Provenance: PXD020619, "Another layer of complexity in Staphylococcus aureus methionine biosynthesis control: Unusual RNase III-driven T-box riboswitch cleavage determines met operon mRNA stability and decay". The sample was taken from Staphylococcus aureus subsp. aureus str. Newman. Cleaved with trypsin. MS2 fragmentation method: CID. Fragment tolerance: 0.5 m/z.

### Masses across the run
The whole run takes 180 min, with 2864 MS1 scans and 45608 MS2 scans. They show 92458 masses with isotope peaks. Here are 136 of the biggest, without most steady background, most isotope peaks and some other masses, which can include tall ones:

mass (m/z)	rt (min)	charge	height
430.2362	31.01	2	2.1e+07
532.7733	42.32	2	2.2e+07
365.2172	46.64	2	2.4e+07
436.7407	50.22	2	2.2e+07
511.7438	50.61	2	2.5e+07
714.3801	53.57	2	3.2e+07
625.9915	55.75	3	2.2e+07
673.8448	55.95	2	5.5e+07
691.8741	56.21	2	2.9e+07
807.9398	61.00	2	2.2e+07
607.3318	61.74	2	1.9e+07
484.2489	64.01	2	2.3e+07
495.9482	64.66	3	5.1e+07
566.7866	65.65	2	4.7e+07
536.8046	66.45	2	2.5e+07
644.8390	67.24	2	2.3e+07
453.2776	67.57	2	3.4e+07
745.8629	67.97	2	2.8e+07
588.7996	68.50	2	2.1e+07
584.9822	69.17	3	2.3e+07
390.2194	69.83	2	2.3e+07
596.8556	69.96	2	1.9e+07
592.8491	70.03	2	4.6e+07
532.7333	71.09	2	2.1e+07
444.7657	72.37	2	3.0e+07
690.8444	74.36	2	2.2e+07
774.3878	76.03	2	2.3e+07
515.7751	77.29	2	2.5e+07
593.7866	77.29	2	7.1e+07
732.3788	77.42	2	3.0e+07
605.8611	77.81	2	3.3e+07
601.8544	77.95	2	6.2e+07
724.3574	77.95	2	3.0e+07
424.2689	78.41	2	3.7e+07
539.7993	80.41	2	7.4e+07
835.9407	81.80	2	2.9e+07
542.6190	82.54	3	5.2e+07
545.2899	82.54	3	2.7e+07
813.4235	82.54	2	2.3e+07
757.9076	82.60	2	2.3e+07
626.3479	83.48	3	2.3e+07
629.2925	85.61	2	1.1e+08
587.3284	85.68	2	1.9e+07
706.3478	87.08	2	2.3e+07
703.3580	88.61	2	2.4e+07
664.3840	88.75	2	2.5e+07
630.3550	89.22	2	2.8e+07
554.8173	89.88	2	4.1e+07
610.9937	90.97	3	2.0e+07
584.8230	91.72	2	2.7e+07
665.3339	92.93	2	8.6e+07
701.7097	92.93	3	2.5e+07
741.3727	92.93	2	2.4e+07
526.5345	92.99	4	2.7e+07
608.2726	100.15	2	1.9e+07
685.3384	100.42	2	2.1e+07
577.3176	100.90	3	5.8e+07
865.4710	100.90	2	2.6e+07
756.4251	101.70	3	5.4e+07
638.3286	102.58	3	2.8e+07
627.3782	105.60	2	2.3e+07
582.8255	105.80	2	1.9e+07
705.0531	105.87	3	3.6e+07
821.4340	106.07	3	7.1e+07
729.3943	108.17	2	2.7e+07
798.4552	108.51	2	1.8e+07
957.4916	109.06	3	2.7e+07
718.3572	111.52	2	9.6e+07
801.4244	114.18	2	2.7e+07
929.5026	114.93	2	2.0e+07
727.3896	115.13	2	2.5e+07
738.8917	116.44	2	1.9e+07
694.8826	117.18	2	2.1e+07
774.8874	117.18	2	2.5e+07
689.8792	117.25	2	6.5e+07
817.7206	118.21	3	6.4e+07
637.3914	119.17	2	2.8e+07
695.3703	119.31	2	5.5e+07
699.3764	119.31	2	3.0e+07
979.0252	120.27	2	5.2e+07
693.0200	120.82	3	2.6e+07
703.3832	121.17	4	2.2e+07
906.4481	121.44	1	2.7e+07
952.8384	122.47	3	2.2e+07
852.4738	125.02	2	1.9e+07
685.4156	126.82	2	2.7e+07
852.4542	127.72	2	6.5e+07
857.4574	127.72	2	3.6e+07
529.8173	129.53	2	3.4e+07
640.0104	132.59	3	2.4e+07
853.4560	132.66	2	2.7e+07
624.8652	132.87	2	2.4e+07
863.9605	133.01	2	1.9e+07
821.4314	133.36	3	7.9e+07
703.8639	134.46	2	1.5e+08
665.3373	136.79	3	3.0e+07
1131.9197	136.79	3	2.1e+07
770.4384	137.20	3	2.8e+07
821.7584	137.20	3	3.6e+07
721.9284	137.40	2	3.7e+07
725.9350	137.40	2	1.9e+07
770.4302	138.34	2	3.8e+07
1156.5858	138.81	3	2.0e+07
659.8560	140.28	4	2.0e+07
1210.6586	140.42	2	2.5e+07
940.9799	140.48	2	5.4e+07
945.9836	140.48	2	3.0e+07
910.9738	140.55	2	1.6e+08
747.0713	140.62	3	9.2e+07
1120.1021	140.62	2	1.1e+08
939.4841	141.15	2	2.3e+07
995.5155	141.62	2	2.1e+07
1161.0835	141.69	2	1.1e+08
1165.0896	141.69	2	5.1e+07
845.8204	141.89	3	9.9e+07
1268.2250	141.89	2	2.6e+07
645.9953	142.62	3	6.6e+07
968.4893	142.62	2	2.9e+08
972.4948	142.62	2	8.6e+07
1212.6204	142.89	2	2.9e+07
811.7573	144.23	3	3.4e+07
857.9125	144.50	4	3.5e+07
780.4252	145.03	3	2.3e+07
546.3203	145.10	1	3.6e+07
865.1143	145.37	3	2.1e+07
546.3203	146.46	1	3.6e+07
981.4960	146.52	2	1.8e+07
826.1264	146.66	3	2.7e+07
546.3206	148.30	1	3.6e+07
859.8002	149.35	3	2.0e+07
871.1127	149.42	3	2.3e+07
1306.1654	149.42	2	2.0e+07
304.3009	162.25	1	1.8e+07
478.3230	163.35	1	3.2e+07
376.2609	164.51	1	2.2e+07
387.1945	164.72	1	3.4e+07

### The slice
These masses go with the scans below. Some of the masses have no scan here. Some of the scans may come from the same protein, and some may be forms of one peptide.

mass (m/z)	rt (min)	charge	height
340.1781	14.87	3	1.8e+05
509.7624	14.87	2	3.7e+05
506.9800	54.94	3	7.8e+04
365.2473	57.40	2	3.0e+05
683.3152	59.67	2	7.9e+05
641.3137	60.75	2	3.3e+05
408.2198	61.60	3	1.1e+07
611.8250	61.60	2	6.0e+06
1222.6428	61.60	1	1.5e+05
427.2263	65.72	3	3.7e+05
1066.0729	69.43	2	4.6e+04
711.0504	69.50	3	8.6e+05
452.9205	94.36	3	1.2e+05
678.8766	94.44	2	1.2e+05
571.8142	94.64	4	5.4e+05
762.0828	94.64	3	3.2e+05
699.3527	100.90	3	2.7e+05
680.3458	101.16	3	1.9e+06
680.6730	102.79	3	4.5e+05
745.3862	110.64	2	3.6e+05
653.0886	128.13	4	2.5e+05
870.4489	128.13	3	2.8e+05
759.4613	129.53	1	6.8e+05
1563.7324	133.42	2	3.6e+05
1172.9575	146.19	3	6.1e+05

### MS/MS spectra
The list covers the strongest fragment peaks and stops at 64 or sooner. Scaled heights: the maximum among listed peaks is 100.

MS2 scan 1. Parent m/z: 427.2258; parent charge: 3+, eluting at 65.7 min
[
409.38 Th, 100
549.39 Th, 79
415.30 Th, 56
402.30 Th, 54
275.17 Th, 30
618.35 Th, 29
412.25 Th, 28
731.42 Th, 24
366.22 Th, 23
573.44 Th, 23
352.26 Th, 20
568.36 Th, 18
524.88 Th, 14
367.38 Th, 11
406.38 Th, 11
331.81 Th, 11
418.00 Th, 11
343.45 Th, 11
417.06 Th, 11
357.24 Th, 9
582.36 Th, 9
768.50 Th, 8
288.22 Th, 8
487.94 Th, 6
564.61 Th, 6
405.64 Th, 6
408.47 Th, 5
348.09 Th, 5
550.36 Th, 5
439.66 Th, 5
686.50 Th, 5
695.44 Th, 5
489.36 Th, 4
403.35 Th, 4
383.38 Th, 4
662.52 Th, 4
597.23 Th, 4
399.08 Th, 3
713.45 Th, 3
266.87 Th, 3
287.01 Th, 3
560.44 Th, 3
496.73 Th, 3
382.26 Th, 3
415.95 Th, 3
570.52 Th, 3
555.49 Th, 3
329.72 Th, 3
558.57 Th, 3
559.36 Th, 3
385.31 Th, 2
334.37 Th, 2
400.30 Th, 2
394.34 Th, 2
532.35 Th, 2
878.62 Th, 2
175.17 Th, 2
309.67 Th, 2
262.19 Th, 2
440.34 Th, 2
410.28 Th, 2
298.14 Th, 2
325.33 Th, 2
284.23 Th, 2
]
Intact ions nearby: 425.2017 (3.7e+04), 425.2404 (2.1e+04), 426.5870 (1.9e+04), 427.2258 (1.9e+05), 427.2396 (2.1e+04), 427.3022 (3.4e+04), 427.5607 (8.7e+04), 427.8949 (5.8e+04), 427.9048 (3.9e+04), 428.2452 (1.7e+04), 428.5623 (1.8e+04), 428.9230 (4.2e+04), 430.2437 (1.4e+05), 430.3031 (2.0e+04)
Peak annotations: 175.17 [y1]; 288.22 [y2]; 402.30 [y3]; 549.39 [y4]; 275.17 [y4 2+]; 662.52 [y5]; 331.81 [y5 2+]; 524.88 [y8 2+]; 568.36 [y9 2+]; 489.36 [b4]; 618.35 [b5]; 309.67 [b5 2+]; 731.42 [b6]; 366.22 [b6 2+]; 878.62 [b7]; 385.31 [y3-NH3]; 532.35 [y4-NH3]; 357.24 [b6-H2O 2+]; 403.35 [y3 M+1]; 550.36 [y4 M+1]
Suggested sequence: [+57.0215]-SSKEELFNLR
Posterior probability: 0.75
Source protein: Large ribosomal subunit protein uL29 (rpmC, P66172), if the peptide is right

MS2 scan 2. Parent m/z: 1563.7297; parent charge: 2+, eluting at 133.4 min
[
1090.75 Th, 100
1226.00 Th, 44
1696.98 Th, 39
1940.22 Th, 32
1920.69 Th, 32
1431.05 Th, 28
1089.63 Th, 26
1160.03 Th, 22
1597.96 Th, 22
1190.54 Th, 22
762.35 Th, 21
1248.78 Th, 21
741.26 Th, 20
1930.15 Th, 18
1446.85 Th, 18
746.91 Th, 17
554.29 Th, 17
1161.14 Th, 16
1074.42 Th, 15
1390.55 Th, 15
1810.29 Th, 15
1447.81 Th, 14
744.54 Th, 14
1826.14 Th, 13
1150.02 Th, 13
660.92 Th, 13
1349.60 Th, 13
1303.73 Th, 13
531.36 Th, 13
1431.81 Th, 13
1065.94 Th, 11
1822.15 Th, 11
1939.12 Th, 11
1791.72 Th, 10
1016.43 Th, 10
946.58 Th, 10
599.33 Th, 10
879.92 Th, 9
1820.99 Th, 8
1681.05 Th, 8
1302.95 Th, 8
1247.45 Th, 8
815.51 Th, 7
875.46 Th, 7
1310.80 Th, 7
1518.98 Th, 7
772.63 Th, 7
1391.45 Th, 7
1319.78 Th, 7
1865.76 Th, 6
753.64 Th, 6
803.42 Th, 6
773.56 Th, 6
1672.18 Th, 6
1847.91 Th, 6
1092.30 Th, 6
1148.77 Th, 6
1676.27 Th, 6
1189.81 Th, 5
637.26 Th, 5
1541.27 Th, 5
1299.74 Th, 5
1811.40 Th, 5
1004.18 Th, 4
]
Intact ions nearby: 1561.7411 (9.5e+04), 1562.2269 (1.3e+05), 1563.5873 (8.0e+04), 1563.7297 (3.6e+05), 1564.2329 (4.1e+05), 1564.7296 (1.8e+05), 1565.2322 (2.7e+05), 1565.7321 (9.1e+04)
Peak annotations: 946.58 [y9]; 1090.75 [y11]; 1189.81 [y12]; 1302.95 [y13]; 1431.05 [y14]; 1681.05 [y16]; 1939.12 [y18]; 1092.30 [y20 2+]; 1226.00 [y23 2+]; 1446.85 [b13]; 1696.98 [b15]; 772.63 [b7-H2O]; 1299.74 [b12-H2O]; 1447.81 [b13 M+1]
Suggested sequence: TVTFVELPGDEEESYQIVGSAESDAFNGK[+8.0142]
Posterior probability: 0.90
Source protein: Transcription elongation factor GreA (greA, A6QHF1)

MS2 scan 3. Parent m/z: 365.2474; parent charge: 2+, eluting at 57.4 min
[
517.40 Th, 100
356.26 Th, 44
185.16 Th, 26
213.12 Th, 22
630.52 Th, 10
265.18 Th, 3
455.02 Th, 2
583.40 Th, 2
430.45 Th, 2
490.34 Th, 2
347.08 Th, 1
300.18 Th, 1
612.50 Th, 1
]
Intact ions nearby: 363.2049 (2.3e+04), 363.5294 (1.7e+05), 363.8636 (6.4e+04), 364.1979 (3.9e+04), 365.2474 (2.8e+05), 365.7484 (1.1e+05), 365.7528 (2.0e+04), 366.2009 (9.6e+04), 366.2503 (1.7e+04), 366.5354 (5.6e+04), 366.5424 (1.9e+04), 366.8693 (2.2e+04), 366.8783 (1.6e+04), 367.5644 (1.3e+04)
Peak annotations: 517.40 [y5]; 630.52 [y6]; 213.12 [b2]; 300.18 [b3]; 583.40 [b6]; 185.16 [a2]; 356.26 [precursor-H2O 2+]
Suggested sequence: VLSGLIK
Posterior probability: 0.99
Source protein: Malonyl CoA-acyl carrier protein transacylase (fabD, Q93QD4)

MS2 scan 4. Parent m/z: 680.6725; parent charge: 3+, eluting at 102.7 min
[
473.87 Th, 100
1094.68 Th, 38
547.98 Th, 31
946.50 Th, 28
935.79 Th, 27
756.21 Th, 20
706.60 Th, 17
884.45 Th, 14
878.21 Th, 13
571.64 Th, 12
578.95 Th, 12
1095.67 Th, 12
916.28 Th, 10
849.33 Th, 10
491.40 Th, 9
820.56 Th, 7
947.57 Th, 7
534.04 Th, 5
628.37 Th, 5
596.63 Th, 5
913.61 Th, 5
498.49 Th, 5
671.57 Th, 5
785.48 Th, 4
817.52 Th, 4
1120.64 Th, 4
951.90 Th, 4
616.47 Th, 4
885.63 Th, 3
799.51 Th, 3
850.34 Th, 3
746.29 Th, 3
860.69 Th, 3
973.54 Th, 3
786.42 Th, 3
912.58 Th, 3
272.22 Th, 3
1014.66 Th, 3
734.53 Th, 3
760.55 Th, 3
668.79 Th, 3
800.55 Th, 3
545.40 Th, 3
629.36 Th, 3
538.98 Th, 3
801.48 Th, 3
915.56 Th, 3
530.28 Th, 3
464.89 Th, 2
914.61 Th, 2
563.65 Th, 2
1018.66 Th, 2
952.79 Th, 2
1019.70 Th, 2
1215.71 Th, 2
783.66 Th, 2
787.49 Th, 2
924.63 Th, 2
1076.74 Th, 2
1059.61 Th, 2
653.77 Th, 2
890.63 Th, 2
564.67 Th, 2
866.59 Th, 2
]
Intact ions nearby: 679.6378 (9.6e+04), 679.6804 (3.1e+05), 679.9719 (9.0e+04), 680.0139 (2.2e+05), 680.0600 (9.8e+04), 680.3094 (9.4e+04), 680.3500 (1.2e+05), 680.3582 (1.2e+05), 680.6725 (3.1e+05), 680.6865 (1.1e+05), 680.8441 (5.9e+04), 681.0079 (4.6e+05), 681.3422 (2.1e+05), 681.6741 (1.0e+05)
Peak annotations: 734.53 [y7]; 849.33 [y8]; 946.50 [y9]; 473.87 [y9 2+]; 1059.61 [y10]; 578.95 [y11 2+]; 628.37 [y12 2+]; 706.60 [y13 2+]; 756.21 [y14 2+]; 820.56 [y15 2+]; 878.21 [y16 2+]; 935.79 [y17 2+]; 785.48 [b7]; 884.45 [b8]; 1094.68 [b10]; 547.98 [b10 2+]; 596.63 [b11 2+]; 491.40 [y4 or b9 2+]; 850.34 [y8 M+1]; 885.63 [b8 M+1]; 1095.67 [b10 M+1]
Suggested sequence: GLDDEVRVPLPN[+0.9840]GGEMNVK
Posterior probability: 0.95
Source protein: Transcription elongation factor GreA (greA, A6QHF1)

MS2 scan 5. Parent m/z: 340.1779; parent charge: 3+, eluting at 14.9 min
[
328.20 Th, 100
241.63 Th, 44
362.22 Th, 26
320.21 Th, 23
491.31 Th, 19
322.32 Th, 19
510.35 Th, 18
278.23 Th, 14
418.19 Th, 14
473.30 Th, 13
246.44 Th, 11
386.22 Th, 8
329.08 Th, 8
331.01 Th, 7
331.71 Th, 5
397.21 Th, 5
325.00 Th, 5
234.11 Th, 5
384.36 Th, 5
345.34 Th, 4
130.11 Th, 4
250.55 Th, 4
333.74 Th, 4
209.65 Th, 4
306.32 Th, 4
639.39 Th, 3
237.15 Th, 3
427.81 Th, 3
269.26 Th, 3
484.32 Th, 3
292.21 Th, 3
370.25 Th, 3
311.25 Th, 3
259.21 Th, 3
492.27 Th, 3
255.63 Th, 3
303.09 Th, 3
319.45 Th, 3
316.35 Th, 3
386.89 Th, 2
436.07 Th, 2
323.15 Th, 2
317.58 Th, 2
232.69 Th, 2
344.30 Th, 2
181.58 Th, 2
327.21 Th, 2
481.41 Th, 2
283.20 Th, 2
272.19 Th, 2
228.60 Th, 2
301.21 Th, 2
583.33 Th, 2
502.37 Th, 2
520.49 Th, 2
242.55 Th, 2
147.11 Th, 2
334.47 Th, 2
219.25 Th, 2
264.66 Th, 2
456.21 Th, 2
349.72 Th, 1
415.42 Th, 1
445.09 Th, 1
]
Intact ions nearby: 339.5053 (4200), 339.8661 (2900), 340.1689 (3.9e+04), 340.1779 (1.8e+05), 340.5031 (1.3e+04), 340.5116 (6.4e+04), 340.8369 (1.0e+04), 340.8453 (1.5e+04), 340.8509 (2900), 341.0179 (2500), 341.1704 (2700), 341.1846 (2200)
Peak annotations: 234.11 [y2]; 362.22 [y3]; 491.31 [y4]; 246.44 [y4 2+]; 473.30 [y4-H2O]; 397.21 [b3-H2O]; 510.35 [b4-H2O]; 320.21 [b5-H2O 2+]; 492.27 [y4 M+1]
Suggested sequence: EREIEQSK
Posterior probability: 0.99
Source protein: Large ribosomal subunit protein uL29 (rpmC, P66172)

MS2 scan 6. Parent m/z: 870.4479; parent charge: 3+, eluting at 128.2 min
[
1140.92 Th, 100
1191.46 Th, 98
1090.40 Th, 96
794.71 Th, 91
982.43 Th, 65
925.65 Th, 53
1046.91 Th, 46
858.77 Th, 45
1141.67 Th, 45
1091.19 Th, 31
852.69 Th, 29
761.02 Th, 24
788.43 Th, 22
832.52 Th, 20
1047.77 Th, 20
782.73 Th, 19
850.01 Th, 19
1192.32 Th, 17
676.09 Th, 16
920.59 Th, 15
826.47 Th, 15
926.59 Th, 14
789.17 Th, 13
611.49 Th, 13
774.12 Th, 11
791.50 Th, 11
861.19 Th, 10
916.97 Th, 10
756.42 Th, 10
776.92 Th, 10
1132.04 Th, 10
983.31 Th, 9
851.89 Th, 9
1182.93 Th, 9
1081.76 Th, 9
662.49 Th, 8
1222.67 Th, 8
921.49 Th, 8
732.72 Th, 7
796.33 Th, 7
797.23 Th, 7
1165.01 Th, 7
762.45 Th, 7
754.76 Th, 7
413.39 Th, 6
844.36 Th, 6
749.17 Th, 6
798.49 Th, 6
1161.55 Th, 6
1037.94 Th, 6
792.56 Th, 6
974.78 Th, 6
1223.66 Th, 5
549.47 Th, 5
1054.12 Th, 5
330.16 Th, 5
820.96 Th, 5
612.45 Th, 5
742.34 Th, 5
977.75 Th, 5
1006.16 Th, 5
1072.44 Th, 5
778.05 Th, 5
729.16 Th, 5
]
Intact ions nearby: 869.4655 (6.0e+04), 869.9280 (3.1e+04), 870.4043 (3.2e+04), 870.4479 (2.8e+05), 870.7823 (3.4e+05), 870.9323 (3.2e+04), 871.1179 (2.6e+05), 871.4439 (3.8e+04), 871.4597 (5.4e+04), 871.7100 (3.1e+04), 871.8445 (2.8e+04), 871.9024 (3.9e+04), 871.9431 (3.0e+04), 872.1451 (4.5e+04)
Peak annotations: 549.47 [y4]; 662.49 [y5]; 791.50 [y6]; 920.59 [y7]; 1222.67 [y10]; 676.09 [y11 2+]; 732.72 [y12 2+]; 861.19 [y14 2+]; 925.65 [y15 2+]; 982.43 [y16 2+]; 1046.91 [y17 2+]; 1090.40 [y18 2+]; 1140.92 [y19 2+]; 761.02 [y19 3+]; 1191.46 [y20 2+]; 794.71 [y20 3+]; 330.16 [b3]; 974.78 [b17 2+]; 1161.55 [b20 2+]; 742.34 [b7-H2O]; 792.56 [y6 M+1]; 921.49 [y7 M+1]; 1223.66 [y10 M+1]
Suggested sequence: DLTTSEIEEQIKSSKEELFNLR
Posterior probability: 0.99
Source protein: Large ribosomal subunit protein uL29 (rpmC, P66172)

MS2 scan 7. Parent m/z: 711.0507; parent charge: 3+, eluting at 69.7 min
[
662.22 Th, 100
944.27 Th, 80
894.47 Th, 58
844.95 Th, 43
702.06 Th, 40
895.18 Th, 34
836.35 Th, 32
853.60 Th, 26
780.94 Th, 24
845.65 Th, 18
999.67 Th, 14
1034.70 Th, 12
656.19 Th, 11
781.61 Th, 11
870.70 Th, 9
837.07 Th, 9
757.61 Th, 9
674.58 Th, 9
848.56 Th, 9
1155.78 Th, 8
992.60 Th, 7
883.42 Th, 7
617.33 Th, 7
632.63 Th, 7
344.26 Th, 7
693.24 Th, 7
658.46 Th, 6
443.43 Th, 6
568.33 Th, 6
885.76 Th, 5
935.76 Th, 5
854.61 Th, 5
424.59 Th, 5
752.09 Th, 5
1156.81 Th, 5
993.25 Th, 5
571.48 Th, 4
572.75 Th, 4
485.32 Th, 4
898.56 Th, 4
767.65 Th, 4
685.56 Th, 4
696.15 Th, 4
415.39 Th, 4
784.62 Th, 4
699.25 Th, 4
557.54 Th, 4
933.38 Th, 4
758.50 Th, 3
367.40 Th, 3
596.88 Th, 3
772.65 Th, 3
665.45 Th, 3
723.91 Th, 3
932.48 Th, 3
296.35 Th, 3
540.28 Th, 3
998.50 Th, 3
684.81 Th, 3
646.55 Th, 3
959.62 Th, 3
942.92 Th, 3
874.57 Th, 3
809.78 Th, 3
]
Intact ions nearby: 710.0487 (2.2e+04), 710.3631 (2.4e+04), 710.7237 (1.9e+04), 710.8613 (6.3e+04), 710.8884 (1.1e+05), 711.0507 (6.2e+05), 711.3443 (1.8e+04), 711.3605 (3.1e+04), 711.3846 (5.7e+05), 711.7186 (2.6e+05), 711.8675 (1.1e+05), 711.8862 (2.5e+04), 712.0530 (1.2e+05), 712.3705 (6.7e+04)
Peak annotations: 367.40 [y3]; 632.63 [y5]; 848.56 [y7]; 1034.70 [y9]; 674.58 [y12 2+]; 780.94 [y14 2+]; 844.95 [y15 2+]; 894.47 [y16 2+]; 944.27 [y17 2+]; 992.60 [y18 2+]; 662.22 [y18 3+]; 344.26 [b3]; 443.43 [b4]; 571.48 [b5]; 685.56 [b6]; 784.62 [b7]; 898.56 [b8]; 959.62 [y8-H2O]; 656.19 [y18-H2O 3+]; 870.70 [a8]
Suggested sequence: FPVVQNVNAQGETDK[+8.0142]EVIK[+8.0142]
Posterior probability: 0.99
Source protein: Malonyl CoA-acyl carrier protein transacylase (fabD, Q93QD4)

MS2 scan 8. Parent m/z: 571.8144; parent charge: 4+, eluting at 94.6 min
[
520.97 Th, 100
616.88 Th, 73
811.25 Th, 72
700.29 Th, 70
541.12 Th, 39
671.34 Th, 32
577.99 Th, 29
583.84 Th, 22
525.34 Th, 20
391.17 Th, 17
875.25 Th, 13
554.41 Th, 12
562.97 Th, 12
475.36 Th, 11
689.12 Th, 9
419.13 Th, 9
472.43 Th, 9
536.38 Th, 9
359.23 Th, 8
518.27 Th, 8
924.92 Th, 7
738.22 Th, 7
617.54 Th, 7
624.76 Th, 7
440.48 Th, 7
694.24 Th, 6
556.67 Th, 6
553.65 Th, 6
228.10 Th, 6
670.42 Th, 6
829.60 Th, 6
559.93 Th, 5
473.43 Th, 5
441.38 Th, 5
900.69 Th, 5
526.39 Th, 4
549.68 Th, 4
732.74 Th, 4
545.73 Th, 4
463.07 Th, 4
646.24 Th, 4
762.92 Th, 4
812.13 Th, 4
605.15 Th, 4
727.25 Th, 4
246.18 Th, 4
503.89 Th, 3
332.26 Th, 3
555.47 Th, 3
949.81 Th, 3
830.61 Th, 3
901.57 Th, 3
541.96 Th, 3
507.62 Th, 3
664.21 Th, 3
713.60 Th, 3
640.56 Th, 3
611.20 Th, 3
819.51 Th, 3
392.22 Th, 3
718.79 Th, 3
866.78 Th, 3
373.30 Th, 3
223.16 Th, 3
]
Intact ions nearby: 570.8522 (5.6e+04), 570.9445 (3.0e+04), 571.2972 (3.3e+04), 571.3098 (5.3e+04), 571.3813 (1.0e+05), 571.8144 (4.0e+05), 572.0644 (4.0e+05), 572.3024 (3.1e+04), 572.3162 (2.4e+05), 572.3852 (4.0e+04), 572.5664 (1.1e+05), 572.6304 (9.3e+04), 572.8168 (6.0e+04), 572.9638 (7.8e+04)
Peak annotations: 475.36 [y9 2+]; 689.12 [y13 2+]; 811.25 [y15 2+]; 541.12 [y15 3+]; 875.25 [y16 2+]; 583.84 [y16 3+]; 616.88 [y17 3+]; 671.34 [y18 3+]; 700.29 [y19 3+]; 664.21 [b6]; 419.13 [b4-H2O]; 518.27 [b5-H2O]; 646.24 [b6-H2O]; 246.18 [a3]; 536.38 [b5 or y5-NH3]
Suggested sequence: ADSYVQPFEIGKPIVSHVVAK
Posterior probability: 0.99
Source protein: Uncharacterized protein (NWMN_2091, A0A0H3KI57)

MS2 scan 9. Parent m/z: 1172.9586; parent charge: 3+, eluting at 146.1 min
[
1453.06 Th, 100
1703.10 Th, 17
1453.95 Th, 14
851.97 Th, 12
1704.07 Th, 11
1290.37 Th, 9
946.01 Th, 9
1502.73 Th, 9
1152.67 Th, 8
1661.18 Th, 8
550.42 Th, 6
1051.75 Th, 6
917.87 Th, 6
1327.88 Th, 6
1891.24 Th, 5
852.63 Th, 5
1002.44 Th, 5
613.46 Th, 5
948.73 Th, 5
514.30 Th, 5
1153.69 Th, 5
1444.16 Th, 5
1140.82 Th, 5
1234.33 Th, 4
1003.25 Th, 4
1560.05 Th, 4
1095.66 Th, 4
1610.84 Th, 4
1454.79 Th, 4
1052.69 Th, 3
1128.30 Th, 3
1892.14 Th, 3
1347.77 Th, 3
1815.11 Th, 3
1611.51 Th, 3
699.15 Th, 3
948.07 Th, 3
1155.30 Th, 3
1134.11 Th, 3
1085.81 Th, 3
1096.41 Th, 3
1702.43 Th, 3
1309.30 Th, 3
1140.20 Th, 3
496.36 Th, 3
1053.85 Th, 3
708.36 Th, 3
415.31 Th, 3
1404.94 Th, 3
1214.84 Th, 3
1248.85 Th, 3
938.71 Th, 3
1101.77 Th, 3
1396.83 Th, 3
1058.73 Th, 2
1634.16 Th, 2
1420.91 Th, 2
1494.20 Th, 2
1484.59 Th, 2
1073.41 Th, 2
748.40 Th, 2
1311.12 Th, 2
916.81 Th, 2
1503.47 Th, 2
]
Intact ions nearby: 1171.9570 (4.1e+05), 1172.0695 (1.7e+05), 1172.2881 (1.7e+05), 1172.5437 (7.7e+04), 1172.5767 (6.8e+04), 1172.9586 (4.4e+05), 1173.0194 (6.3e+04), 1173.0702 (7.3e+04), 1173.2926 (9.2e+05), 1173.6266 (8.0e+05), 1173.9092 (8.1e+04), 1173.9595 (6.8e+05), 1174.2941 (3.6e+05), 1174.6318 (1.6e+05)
Peak annotations: 550.42 [y5]; 948.73 [y9]; 1085.81 [y10]; 1248.85 [y11]; 1420.91 [y13]; 1703.10 [y16]; 851.97 [y16 2+]; 917.87 [y17 2+]; 1891.24 [y18]; 946.01 [y18 2+]; 1095.66 [y21 2+]; 1290.37 [y24 2+]; 1347.77 [y25 2+]; 1453.06 [y27 2+]; 1502.73 [y28 2+]; 1560.05 [y29 2+]; 1661.18 [y31 2+]; 514.30 [b5]; 613.46 [b6]; 938.71 [b9]; 1051.75 [b10]; 1214.84 [b11]; 1327.88 [b12]; 1815.11 [b17]; 1484.59 [b28 2+]; 496.36 [b5-H2O]; 1396.83 [b13-H2O]; 1052.69 [b10 M+1]; 1704.07 [y16 M+1]; 1892.14 [y18 M+1]
Suggested sequence: VPTTDVPLDLYLSVLGMPGQTAYHGLLDIGQPK[+8.0142]
Posterior probability: 0.99
Source protein: Uncharacterized protein (NWMN_2091, A0A0H3KI57)

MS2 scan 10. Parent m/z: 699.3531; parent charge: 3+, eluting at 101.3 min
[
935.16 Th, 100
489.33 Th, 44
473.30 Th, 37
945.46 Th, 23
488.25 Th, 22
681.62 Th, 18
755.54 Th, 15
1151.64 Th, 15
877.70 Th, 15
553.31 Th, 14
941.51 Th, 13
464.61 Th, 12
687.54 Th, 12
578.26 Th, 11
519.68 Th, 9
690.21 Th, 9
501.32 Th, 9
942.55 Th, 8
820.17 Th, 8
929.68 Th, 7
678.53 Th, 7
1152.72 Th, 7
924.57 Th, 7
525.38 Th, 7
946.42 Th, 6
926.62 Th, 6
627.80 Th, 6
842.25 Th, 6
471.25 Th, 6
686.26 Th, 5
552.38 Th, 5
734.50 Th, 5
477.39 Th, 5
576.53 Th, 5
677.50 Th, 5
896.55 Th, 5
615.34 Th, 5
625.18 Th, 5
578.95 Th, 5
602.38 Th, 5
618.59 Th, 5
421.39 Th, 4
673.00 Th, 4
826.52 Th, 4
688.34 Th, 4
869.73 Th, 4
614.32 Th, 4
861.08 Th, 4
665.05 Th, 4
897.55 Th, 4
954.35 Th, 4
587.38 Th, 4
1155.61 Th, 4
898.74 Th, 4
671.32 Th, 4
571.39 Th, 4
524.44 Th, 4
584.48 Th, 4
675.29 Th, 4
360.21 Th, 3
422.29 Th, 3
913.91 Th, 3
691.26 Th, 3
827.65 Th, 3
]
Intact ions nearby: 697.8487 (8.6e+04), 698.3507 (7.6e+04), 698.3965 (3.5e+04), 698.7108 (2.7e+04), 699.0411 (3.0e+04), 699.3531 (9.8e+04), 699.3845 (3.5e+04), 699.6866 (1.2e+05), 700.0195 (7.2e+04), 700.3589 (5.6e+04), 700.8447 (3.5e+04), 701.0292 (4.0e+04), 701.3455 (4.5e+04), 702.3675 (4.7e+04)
Peak annotations: 360.21 [y3]; 677.50 [y6]; 734.50 [y7]; 945.46 [y9]; 1155.61 [y11]; 578.26 [y11 2+]; 755.54 [y14 2+]; 820.17 [y15 2+]; 877.70 [y16 2+]; 935.16 [y17 2+]; 587.38 [b5]; 686.26 [b6]; 941.51 [b8]; 519.68 [b9 2+]; 1151.64 [b10]; 576.53 [b10 2+]; 473.30 [y9 2+ or y4-H2O]; 942.55 [b8 M+1]; 946.42 [y9 M+1]; 1152.72 [b10 M+1]
Suggested sequence: [+57.0215]-GLDDEVRVPLPNGGEMNVK
Posterior probability: 0.70
Source protein: Transcription elongation factor GreA (greA, A6QHF1), if the peptide is right

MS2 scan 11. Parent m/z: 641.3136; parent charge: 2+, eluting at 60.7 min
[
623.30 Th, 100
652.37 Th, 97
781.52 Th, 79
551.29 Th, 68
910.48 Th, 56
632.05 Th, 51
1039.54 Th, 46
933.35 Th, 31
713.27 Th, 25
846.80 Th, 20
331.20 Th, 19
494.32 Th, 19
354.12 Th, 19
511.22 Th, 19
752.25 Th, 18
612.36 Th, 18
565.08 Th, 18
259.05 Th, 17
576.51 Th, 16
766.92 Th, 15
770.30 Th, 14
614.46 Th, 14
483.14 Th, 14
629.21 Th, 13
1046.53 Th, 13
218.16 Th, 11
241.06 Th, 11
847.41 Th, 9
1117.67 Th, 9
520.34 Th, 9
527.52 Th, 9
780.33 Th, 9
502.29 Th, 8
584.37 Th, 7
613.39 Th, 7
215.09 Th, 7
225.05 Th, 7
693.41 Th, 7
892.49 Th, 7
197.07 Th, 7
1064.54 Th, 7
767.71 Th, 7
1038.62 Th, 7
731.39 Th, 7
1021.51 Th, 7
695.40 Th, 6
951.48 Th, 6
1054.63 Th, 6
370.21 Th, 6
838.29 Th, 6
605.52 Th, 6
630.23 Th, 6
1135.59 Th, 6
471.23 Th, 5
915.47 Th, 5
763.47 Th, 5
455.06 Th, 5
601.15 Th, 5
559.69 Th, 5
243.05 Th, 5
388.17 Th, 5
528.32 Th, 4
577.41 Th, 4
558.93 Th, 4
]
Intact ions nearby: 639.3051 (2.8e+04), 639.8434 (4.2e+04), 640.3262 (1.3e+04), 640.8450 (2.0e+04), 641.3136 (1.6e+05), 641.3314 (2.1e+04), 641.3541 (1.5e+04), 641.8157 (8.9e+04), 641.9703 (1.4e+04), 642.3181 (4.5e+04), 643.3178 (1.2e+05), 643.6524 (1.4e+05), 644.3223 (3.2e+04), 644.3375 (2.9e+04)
Peak annotations: 218.16 [y2]; 331.20 [y3]; 494.32 [y4]; 551.29 [y5]; 652.37 [y6]; 781.52 [y7]; 910.48 [y8]; 1039.54 [y9]; 520.34 [y9 2+]; 243.05 [b2]; 731.39 [b6]; 951.48 [b8]; 1064.54 [b9]; 763.47 [y7-H2O]; 892.49 [y8-H2O]; 1021.51 [y9-H2O]; 511.22 [y9-H2O 2+]; 225.05 [b2-H2O]; 354.12 [b3-H2O]; 483.14 [b4-H2O]; 612.36 [b5-H2O]; 713.27 [b6-H2O]; 770.30 [b7-H2O]; 933.35 [b8-H2O]; 1046.53 [b9-H2O]; 215.09 [a2]; 632.05 [precursor-H2O 2+]; 613.39 [b5-H2O M+1]
Suggested sequence: ELEEETGYIAK
Posterior probability: 0.99
Source protein: ADP-ribose pyrophosphatase (NWMN_1407, A0A0H3K893)

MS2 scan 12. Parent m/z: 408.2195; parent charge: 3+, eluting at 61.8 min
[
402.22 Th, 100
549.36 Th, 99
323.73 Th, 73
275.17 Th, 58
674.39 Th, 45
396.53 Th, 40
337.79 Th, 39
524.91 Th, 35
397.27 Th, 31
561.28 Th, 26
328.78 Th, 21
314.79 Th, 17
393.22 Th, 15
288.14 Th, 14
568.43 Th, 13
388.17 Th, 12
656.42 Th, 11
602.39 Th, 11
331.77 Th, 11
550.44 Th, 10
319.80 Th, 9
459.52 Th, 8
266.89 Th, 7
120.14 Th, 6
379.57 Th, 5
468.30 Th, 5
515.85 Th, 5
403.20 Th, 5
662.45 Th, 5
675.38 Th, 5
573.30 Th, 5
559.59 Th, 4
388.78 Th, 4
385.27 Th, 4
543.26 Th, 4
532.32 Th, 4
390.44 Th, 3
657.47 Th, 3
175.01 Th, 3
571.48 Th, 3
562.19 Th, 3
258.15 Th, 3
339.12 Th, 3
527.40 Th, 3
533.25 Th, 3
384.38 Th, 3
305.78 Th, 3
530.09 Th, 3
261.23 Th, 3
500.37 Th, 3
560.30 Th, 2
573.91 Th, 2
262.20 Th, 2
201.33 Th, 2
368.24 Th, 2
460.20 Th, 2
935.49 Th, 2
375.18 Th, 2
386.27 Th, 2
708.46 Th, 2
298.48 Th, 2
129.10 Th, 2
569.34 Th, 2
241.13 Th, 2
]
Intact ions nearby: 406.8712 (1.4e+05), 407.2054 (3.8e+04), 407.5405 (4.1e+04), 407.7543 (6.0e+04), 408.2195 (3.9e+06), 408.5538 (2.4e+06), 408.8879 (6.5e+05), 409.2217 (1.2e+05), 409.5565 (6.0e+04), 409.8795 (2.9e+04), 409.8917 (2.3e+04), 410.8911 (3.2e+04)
Compared with scan 6, the neutral mass is about 1386.69 Da lighter. The peaks in common include scan 6's y4 and y5. Moved by the same mass, divided by the ion's charge: scan 6's b20 2+ to 468.30 (b8 2+ here).
Peak annotations: 288.14 [y2]; 402.22 [y3]; 549.36 [y4]; 662.45 [y5]; 331.77 [y5 2+]; 396.53 [y6 2+]; 568.43 [y9 2+]; 561.28 [b5]; 674.39 [b6]; 337.79 [b6 2+]; 935.49 [b8]; 468.30 [b8 2+]; 385.27 [y3-NH3]; 532.32 [y4-NH3]; 543.26 [b5-H2O]; 656.42 [b6-H2O]; 328.78 [b6-H2O 2+]; 275.17 [a3]; 524.91 [b9 2+ or y8 2+]; 120.14 [imm F]; 403.20 [y3 M+1]; 550.44 [y4 M+1]; 562.19 [b5 M+1]; 657.47 [b6-H2O M+1]; 675.38 [b6 M+1]
Suggested sequence: SSKEELFNLR
Posterior probability: 0.99
Source protein: Large ribosomal subunit protein uL29 (rpmC, P66172)

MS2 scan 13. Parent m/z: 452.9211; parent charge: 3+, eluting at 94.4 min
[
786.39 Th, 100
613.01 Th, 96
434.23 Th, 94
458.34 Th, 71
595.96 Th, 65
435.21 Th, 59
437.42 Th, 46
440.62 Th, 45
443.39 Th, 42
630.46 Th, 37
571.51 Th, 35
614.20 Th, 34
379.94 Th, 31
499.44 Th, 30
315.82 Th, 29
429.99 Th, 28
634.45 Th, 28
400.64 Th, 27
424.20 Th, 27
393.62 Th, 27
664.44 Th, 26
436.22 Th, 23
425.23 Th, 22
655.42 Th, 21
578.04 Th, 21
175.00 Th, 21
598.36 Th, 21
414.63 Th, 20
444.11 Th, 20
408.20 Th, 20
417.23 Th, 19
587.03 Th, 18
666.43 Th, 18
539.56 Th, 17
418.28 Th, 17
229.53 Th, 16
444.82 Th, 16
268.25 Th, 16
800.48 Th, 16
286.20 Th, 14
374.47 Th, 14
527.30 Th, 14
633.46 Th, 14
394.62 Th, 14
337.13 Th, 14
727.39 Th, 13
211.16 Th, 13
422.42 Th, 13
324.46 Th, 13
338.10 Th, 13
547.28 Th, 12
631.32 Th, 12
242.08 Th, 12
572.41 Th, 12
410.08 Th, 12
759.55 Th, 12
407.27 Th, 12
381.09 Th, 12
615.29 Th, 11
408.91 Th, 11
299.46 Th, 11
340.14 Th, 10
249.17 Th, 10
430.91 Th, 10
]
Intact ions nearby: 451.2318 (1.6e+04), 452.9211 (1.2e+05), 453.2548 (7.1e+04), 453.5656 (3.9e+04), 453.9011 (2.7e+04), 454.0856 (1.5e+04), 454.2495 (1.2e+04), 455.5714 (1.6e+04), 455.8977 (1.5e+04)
Peak annotations: 458.34 [y3]; 571.51 [y4]; 759.55 [y6]; 429.99 [y7 2+]; 499.44 [b5]; 598.36 [b6]; 655.42 [b7]; 786.39 [b8]; 572.41 [y4 M+1]
Suggested sequence: KGDVVVGMLPWR
Posterior probability: 0.99
Source protein: Uncharacterized protein (NWMN_2091, A0A0H3KI57)

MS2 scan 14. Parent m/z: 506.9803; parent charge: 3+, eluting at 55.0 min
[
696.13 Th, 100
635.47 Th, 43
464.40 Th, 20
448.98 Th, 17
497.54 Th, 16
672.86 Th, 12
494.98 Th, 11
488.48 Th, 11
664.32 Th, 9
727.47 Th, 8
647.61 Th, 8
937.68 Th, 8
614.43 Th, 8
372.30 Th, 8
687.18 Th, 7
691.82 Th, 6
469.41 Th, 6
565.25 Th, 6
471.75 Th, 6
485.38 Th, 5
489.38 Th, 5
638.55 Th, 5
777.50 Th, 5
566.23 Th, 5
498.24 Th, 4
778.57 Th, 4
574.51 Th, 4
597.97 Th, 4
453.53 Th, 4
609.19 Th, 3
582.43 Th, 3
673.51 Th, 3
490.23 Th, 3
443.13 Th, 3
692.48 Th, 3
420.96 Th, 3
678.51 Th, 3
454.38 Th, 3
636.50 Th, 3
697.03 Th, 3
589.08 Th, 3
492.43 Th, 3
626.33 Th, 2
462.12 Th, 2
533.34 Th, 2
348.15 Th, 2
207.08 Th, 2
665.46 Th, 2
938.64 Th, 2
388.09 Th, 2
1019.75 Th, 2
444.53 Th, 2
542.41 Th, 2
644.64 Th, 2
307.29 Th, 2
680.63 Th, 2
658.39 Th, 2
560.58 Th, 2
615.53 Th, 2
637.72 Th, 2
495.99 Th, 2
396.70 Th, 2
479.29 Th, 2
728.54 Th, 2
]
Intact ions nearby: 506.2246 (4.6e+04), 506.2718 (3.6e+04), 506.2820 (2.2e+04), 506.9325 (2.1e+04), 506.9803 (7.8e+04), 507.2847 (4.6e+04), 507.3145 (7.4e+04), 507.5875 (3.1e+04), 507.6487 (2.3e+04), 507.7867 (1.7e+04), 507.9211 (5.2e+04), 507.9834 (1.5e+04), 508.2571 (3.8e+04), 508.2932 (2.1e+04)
Peak annotations: 372.30 [y4]; 485.38 [y5]; 614.43 [y6]; 727.47 [y7]; 420.96 [y8 2+]; 937.68 [y9]; 469.41 [y9 2+]; 597.97 [y11 2+]; 647.61 [y12 2+]; 696.13 [y13 2+]; 464.40 [y13 3+]; 582.43 [b5]; 453.53 [b8 2+]; 574.51 [b10 2+]; 307.29 [b3-H2O]; 615.53 [y6 M+1]; 728.54 [y7 M+1]; 938.64 [y9 M+1]
Suggested sequence: KPVEKPLLEIPAGK
Posterior probability: 0.99
Source protein: ADP-ribose pyrophosphatase (NWMN_1407, A0A0H3K893)

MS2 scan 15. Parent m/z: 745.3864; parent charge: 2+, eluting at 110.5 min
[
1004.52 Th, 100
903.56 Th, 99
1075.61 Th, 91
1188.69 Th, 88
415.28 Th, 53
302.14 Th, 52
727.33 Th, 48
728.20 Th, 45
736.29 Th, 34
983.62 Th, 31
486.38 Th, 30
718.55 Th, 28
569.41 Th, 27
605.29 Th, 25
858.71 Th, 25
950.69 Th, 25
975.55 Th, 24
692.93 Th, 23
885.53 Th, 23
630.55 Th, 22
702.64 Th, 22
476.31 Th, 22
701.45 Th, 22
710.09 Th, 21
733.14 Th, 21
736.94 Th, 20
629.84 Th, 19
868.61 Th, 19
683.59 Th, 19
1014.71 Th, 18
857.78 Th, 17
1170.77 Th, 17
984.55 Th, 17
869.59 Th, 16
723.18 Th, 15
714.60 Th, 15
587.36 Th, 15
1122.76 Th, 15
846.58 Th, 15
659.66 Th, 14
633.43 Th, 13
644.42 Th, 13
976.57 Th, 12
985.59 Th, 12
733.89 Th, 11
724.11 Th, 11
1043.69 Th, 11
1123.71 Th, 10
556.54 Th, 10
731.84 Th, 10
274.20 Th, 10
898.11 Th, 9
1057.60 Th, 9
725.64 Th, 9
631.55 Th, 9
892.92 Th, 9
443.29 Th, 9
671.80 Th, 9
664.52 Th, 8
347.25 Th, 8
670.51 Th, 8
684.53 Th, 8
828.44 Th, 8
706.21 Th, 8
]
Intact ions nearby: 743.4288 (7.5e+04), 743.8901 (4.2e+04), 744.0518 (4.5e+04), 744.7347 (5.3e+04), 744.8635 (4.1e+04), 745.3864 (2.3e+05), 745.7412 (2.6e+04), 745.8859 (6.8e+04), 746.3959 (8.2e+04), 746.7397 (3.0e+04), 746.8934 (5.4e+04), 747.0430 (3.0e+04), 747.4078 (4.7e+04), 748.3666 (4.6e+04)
Peak annotations: 347.25 [y3]; 476.31 [y4]; 605.29 [y5]; 718.55 [y6]; 846.58 [y7]; 903.56 [y8]; 1004.52 [y9]; 1075.61 [y10]; 1188.69 [y11]; 302.14 [b2]; 415.28 [b3]; 486.38 [b4]; 587.36 [b5]; 644.42 [b6]; 885.53 [b8]; 1014.71 [b9]; 828.44 [y7-H2O]; 1057.60 [y10-H2O]; 569.41 [b5-H2O]; 868.61 [b8-NH3]; 274.20 [a2]; 736.29 [precursor-H2O 2+]
Suggested sequence: [+26.0157]-FQLATGQLEETAR
Posterior probability: 0.85
Source protein: Large ribosomal subunit protein uL29 (rpmC, P66172)

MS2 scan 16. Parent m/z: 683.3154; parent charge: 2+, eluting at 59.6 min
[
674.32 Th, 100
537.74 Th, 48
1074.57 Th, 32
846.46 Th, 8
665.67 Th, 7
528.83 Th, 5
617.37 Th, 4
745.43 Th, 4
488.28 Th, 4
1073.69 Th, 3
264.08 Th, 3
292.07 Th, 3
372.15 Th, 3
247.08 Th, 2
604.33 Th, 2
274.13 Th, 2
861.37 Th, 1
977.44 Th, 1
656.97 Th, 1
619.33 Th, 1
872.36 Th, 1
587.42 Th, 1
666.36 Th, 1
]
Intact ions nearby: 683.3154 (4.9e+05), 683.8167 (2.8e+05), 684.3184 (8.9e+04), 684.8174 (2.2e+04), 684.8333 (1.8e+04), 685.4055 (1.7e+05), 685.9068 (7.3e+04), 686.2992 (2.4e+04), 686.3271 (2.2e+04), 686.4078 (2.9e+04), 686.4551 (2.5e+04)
Peak annotations: 488.28 [y4]; 617.37 [y5]; 745.43 [y6]; 846.46 [y7]; 1074.57 [y9]; 537.74 [y9 2+]; 292.07 [b2]; 528.83 [y9-H2O 2+]; 274.13 [b2-H2O]; 372.15 [b3-NH3]; 604.33 [b5-NH3]; 861.37 [b7-NH3]; 264.08 [a2]; 674.32 [precursor-H2O 2+]
Suggested sequence: QYPMTQEGFEK[+8.0142]
Posterior probability: 0.99
Source protein: Transcription elongation factor GreA (greA, A6QHF1)

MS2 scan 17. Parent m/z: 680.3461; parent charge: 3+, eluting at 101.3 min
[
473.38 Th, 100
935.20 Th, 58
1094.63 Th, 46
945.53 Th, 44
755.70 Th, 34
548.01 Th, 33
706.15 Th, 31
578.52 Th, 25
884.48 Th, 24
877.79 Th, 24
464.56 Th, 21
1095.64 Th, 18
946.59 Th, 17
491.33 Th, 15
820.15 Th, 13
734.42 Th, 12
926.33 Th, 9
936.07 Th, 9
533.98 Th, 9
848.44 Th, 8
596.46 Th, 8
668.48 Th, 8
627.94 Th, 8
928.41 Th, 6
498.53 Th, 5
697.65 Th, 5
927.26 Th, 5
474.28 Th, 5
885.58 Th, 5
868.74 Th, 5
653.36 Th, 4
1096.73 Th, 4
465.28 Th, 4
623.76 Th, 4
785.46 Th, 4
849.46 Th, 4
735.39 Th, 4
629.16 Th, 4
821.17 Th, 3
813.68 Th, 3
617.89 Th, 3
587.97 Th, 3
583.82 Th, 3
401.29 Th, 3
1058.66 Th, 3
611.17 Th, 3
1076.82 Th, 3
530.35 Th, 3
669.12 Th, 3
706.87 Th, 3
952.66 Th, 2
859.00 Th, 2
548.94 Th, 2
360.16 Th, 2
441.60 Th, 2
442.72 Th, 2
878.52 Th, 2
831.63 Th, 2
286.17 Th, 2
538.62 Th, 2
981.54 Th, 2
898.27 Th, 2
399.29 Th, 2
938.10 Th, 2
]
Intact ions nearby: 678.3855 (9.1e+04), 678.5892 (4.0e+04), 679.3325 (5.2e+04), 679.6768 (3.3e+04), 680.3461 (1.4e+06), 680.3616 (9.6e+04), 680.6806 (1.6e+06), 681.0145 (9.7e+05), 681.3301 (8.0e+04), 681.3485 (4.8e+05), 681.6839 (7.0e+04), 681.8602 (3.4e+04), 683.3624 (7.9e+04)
Against scan 4, the neutral mass is about 0.98 Da lighter. Recurring here: that scan's b11 2+, y7, y9 2+, y11 2+, y12 2+, y13 2+, y15 2+ and y16 2+.
Peak annotations: 491.33 [y4]; 734.42 [y7]; 848.44 [y8]; 945.53 [y9]; 473.38 [y9 2+]; 1058.66 [y10]; 578.52 [y11 2+]; 627.94 [y12 2+]; 706.15 [y13 2+]; 755.70 [y14 2+]; 820.15 [y15 2+]; 877.79 [y16 2+]; 935.20 [y17 2+]; 286.17 [b3]; 401.29 [b4]; 785.46 [b7]; 884.48 [b8]; 981.54 [b9]; 1094.63 [b10]; 548.01 [b10 2+]; 596.46 [b11 2+]; 653.36 [b12 2+]; 735.39 [y7 M+1]; 849.46 [y8 M+1]; 885.58 [b8 M+1]; 946.59 [y9 M+1]; 1095.64 [b10 M+1]
Suggested sequence: GLDDEVRVPLPNGGEMNVK
Posterior probability: 0.99
Source protein: Transcription elongation factor GreA (greA, A6QHF1)

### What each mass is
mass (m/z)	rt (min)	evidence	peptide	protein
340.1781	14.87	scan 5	EREIEQSK	rpmC
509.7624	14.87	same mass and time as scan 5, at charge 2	EREIEQSK	rpmC
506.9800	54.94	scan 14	KPVEKPLLEIPAGK	ADP-ribose pyrophosphatase (A0A0H3K893)
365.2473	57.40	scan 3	VLSGLIK	fabD
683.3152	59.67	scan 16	QYPMTQEGFEK[+8.0142]	greA
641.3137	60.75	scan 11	ELEEETGYIAK	ADP-ribose pyrophosphatase (A0A0H3K893)
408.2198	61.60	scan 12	SSKEELFNLR	rpmC
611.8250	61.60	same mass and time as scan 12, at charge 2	SSKEELFNLR	rpmC
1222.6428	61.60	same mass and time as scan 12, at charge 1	SSKEELFNLR	rpmC
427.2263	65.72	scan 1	[+57.0215]-SSKEELFNLR (uncertain)	rpmC, if the peptide is right
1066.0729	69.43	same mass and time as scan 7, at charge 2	FPVVQNVNAQGETDK[+8.0142]EVIK[+8.0142]	fabD
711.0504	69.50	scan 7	FPVVQNVNAQGETDK[+8.0142]EVIK[+8.0142]	fabD
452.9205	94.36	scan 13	KGDVVVGMLPWR	Uncharacterized protein (A0A0H3KI57)
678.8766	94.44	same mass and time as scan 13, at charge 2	KGDVVVGMLPWR	Uncharacterized protein (A0A0H3KI57)
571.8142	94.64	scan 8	ADSYVQPFEIGKPIVSHVVAK	Uncharacterized protein (A0A0H3KI57)
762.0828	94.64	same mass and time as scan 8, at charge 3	ADSYVQPFEIGKPIVSHVVAK	Uncharacterized protein (A0A0H3KI57)
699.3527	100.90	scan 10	[+57.0215]-GLDDEVRVPLPNGGEMNVK (uncertain)	greA, if the peptide is right
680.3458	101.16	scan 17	GLDDEVRVPLPNGGEMNVK	greA
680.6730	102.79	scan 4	GLDDEVRVPLPN[+0.9840]GGEMNVK	greA
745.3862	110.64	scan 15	[+26.0157]-FQLATGQLEETAR	rpmC
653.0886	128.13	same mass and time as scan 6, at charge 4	DLTTSEIEEQIKSSKEELFNLR	rpmC
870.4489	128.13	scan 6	DLTTSEIEEQIKSSKEELFNLR	rpmC
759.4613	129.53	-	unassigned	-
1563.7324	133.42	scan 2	TVTFVELPGDEEESYQIVGSAESDAFNGK[+8.0142]	greA
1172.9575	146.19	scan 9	VPTTDVPLDLYLSVLGMPGQTAYHGLLDIGQPK[+8.0142]	Uncharacterized protein (A0A0H3KI57)

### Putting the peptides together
- Scans 2, 4, 16 and 17: 3 peptides of Transcription elongation factor GreA (greA, A6QHF1). These scans cover residues 6-16, 92-120 and 135-153 of its 158 residues. Scan 10 may belong here too.
- Scans 3 and 7: 2 peptides of Malonyl CoA-acyl carrier protein transacylase (fabD, Q93QD4). These scans cover residues 224-242 and 278-284 of its 308 residues.
- Scans 5, 6, 12 and 15: 4 peptides of Large ribosomal subunit protein uL29 (rpmC, P66172). These scans cover residues 8-42 and 59-66 of its 69 residues. Scan 1 may belong here too.
- Scans 8, 9 and 13: 3 peptides of Uncharacterized protein (NWMN_2091, A0A0H3KI57). These scans cover residues 56-76, 87-98 and 111-143 of its 333 residues.
- Scans 11 and 14: 2 peptides of ADP-ribose pyrophosphatase (NWMN_1407, A0A0H3K893). These scans cover residues 64-77 and 91-101 of its 180 residues.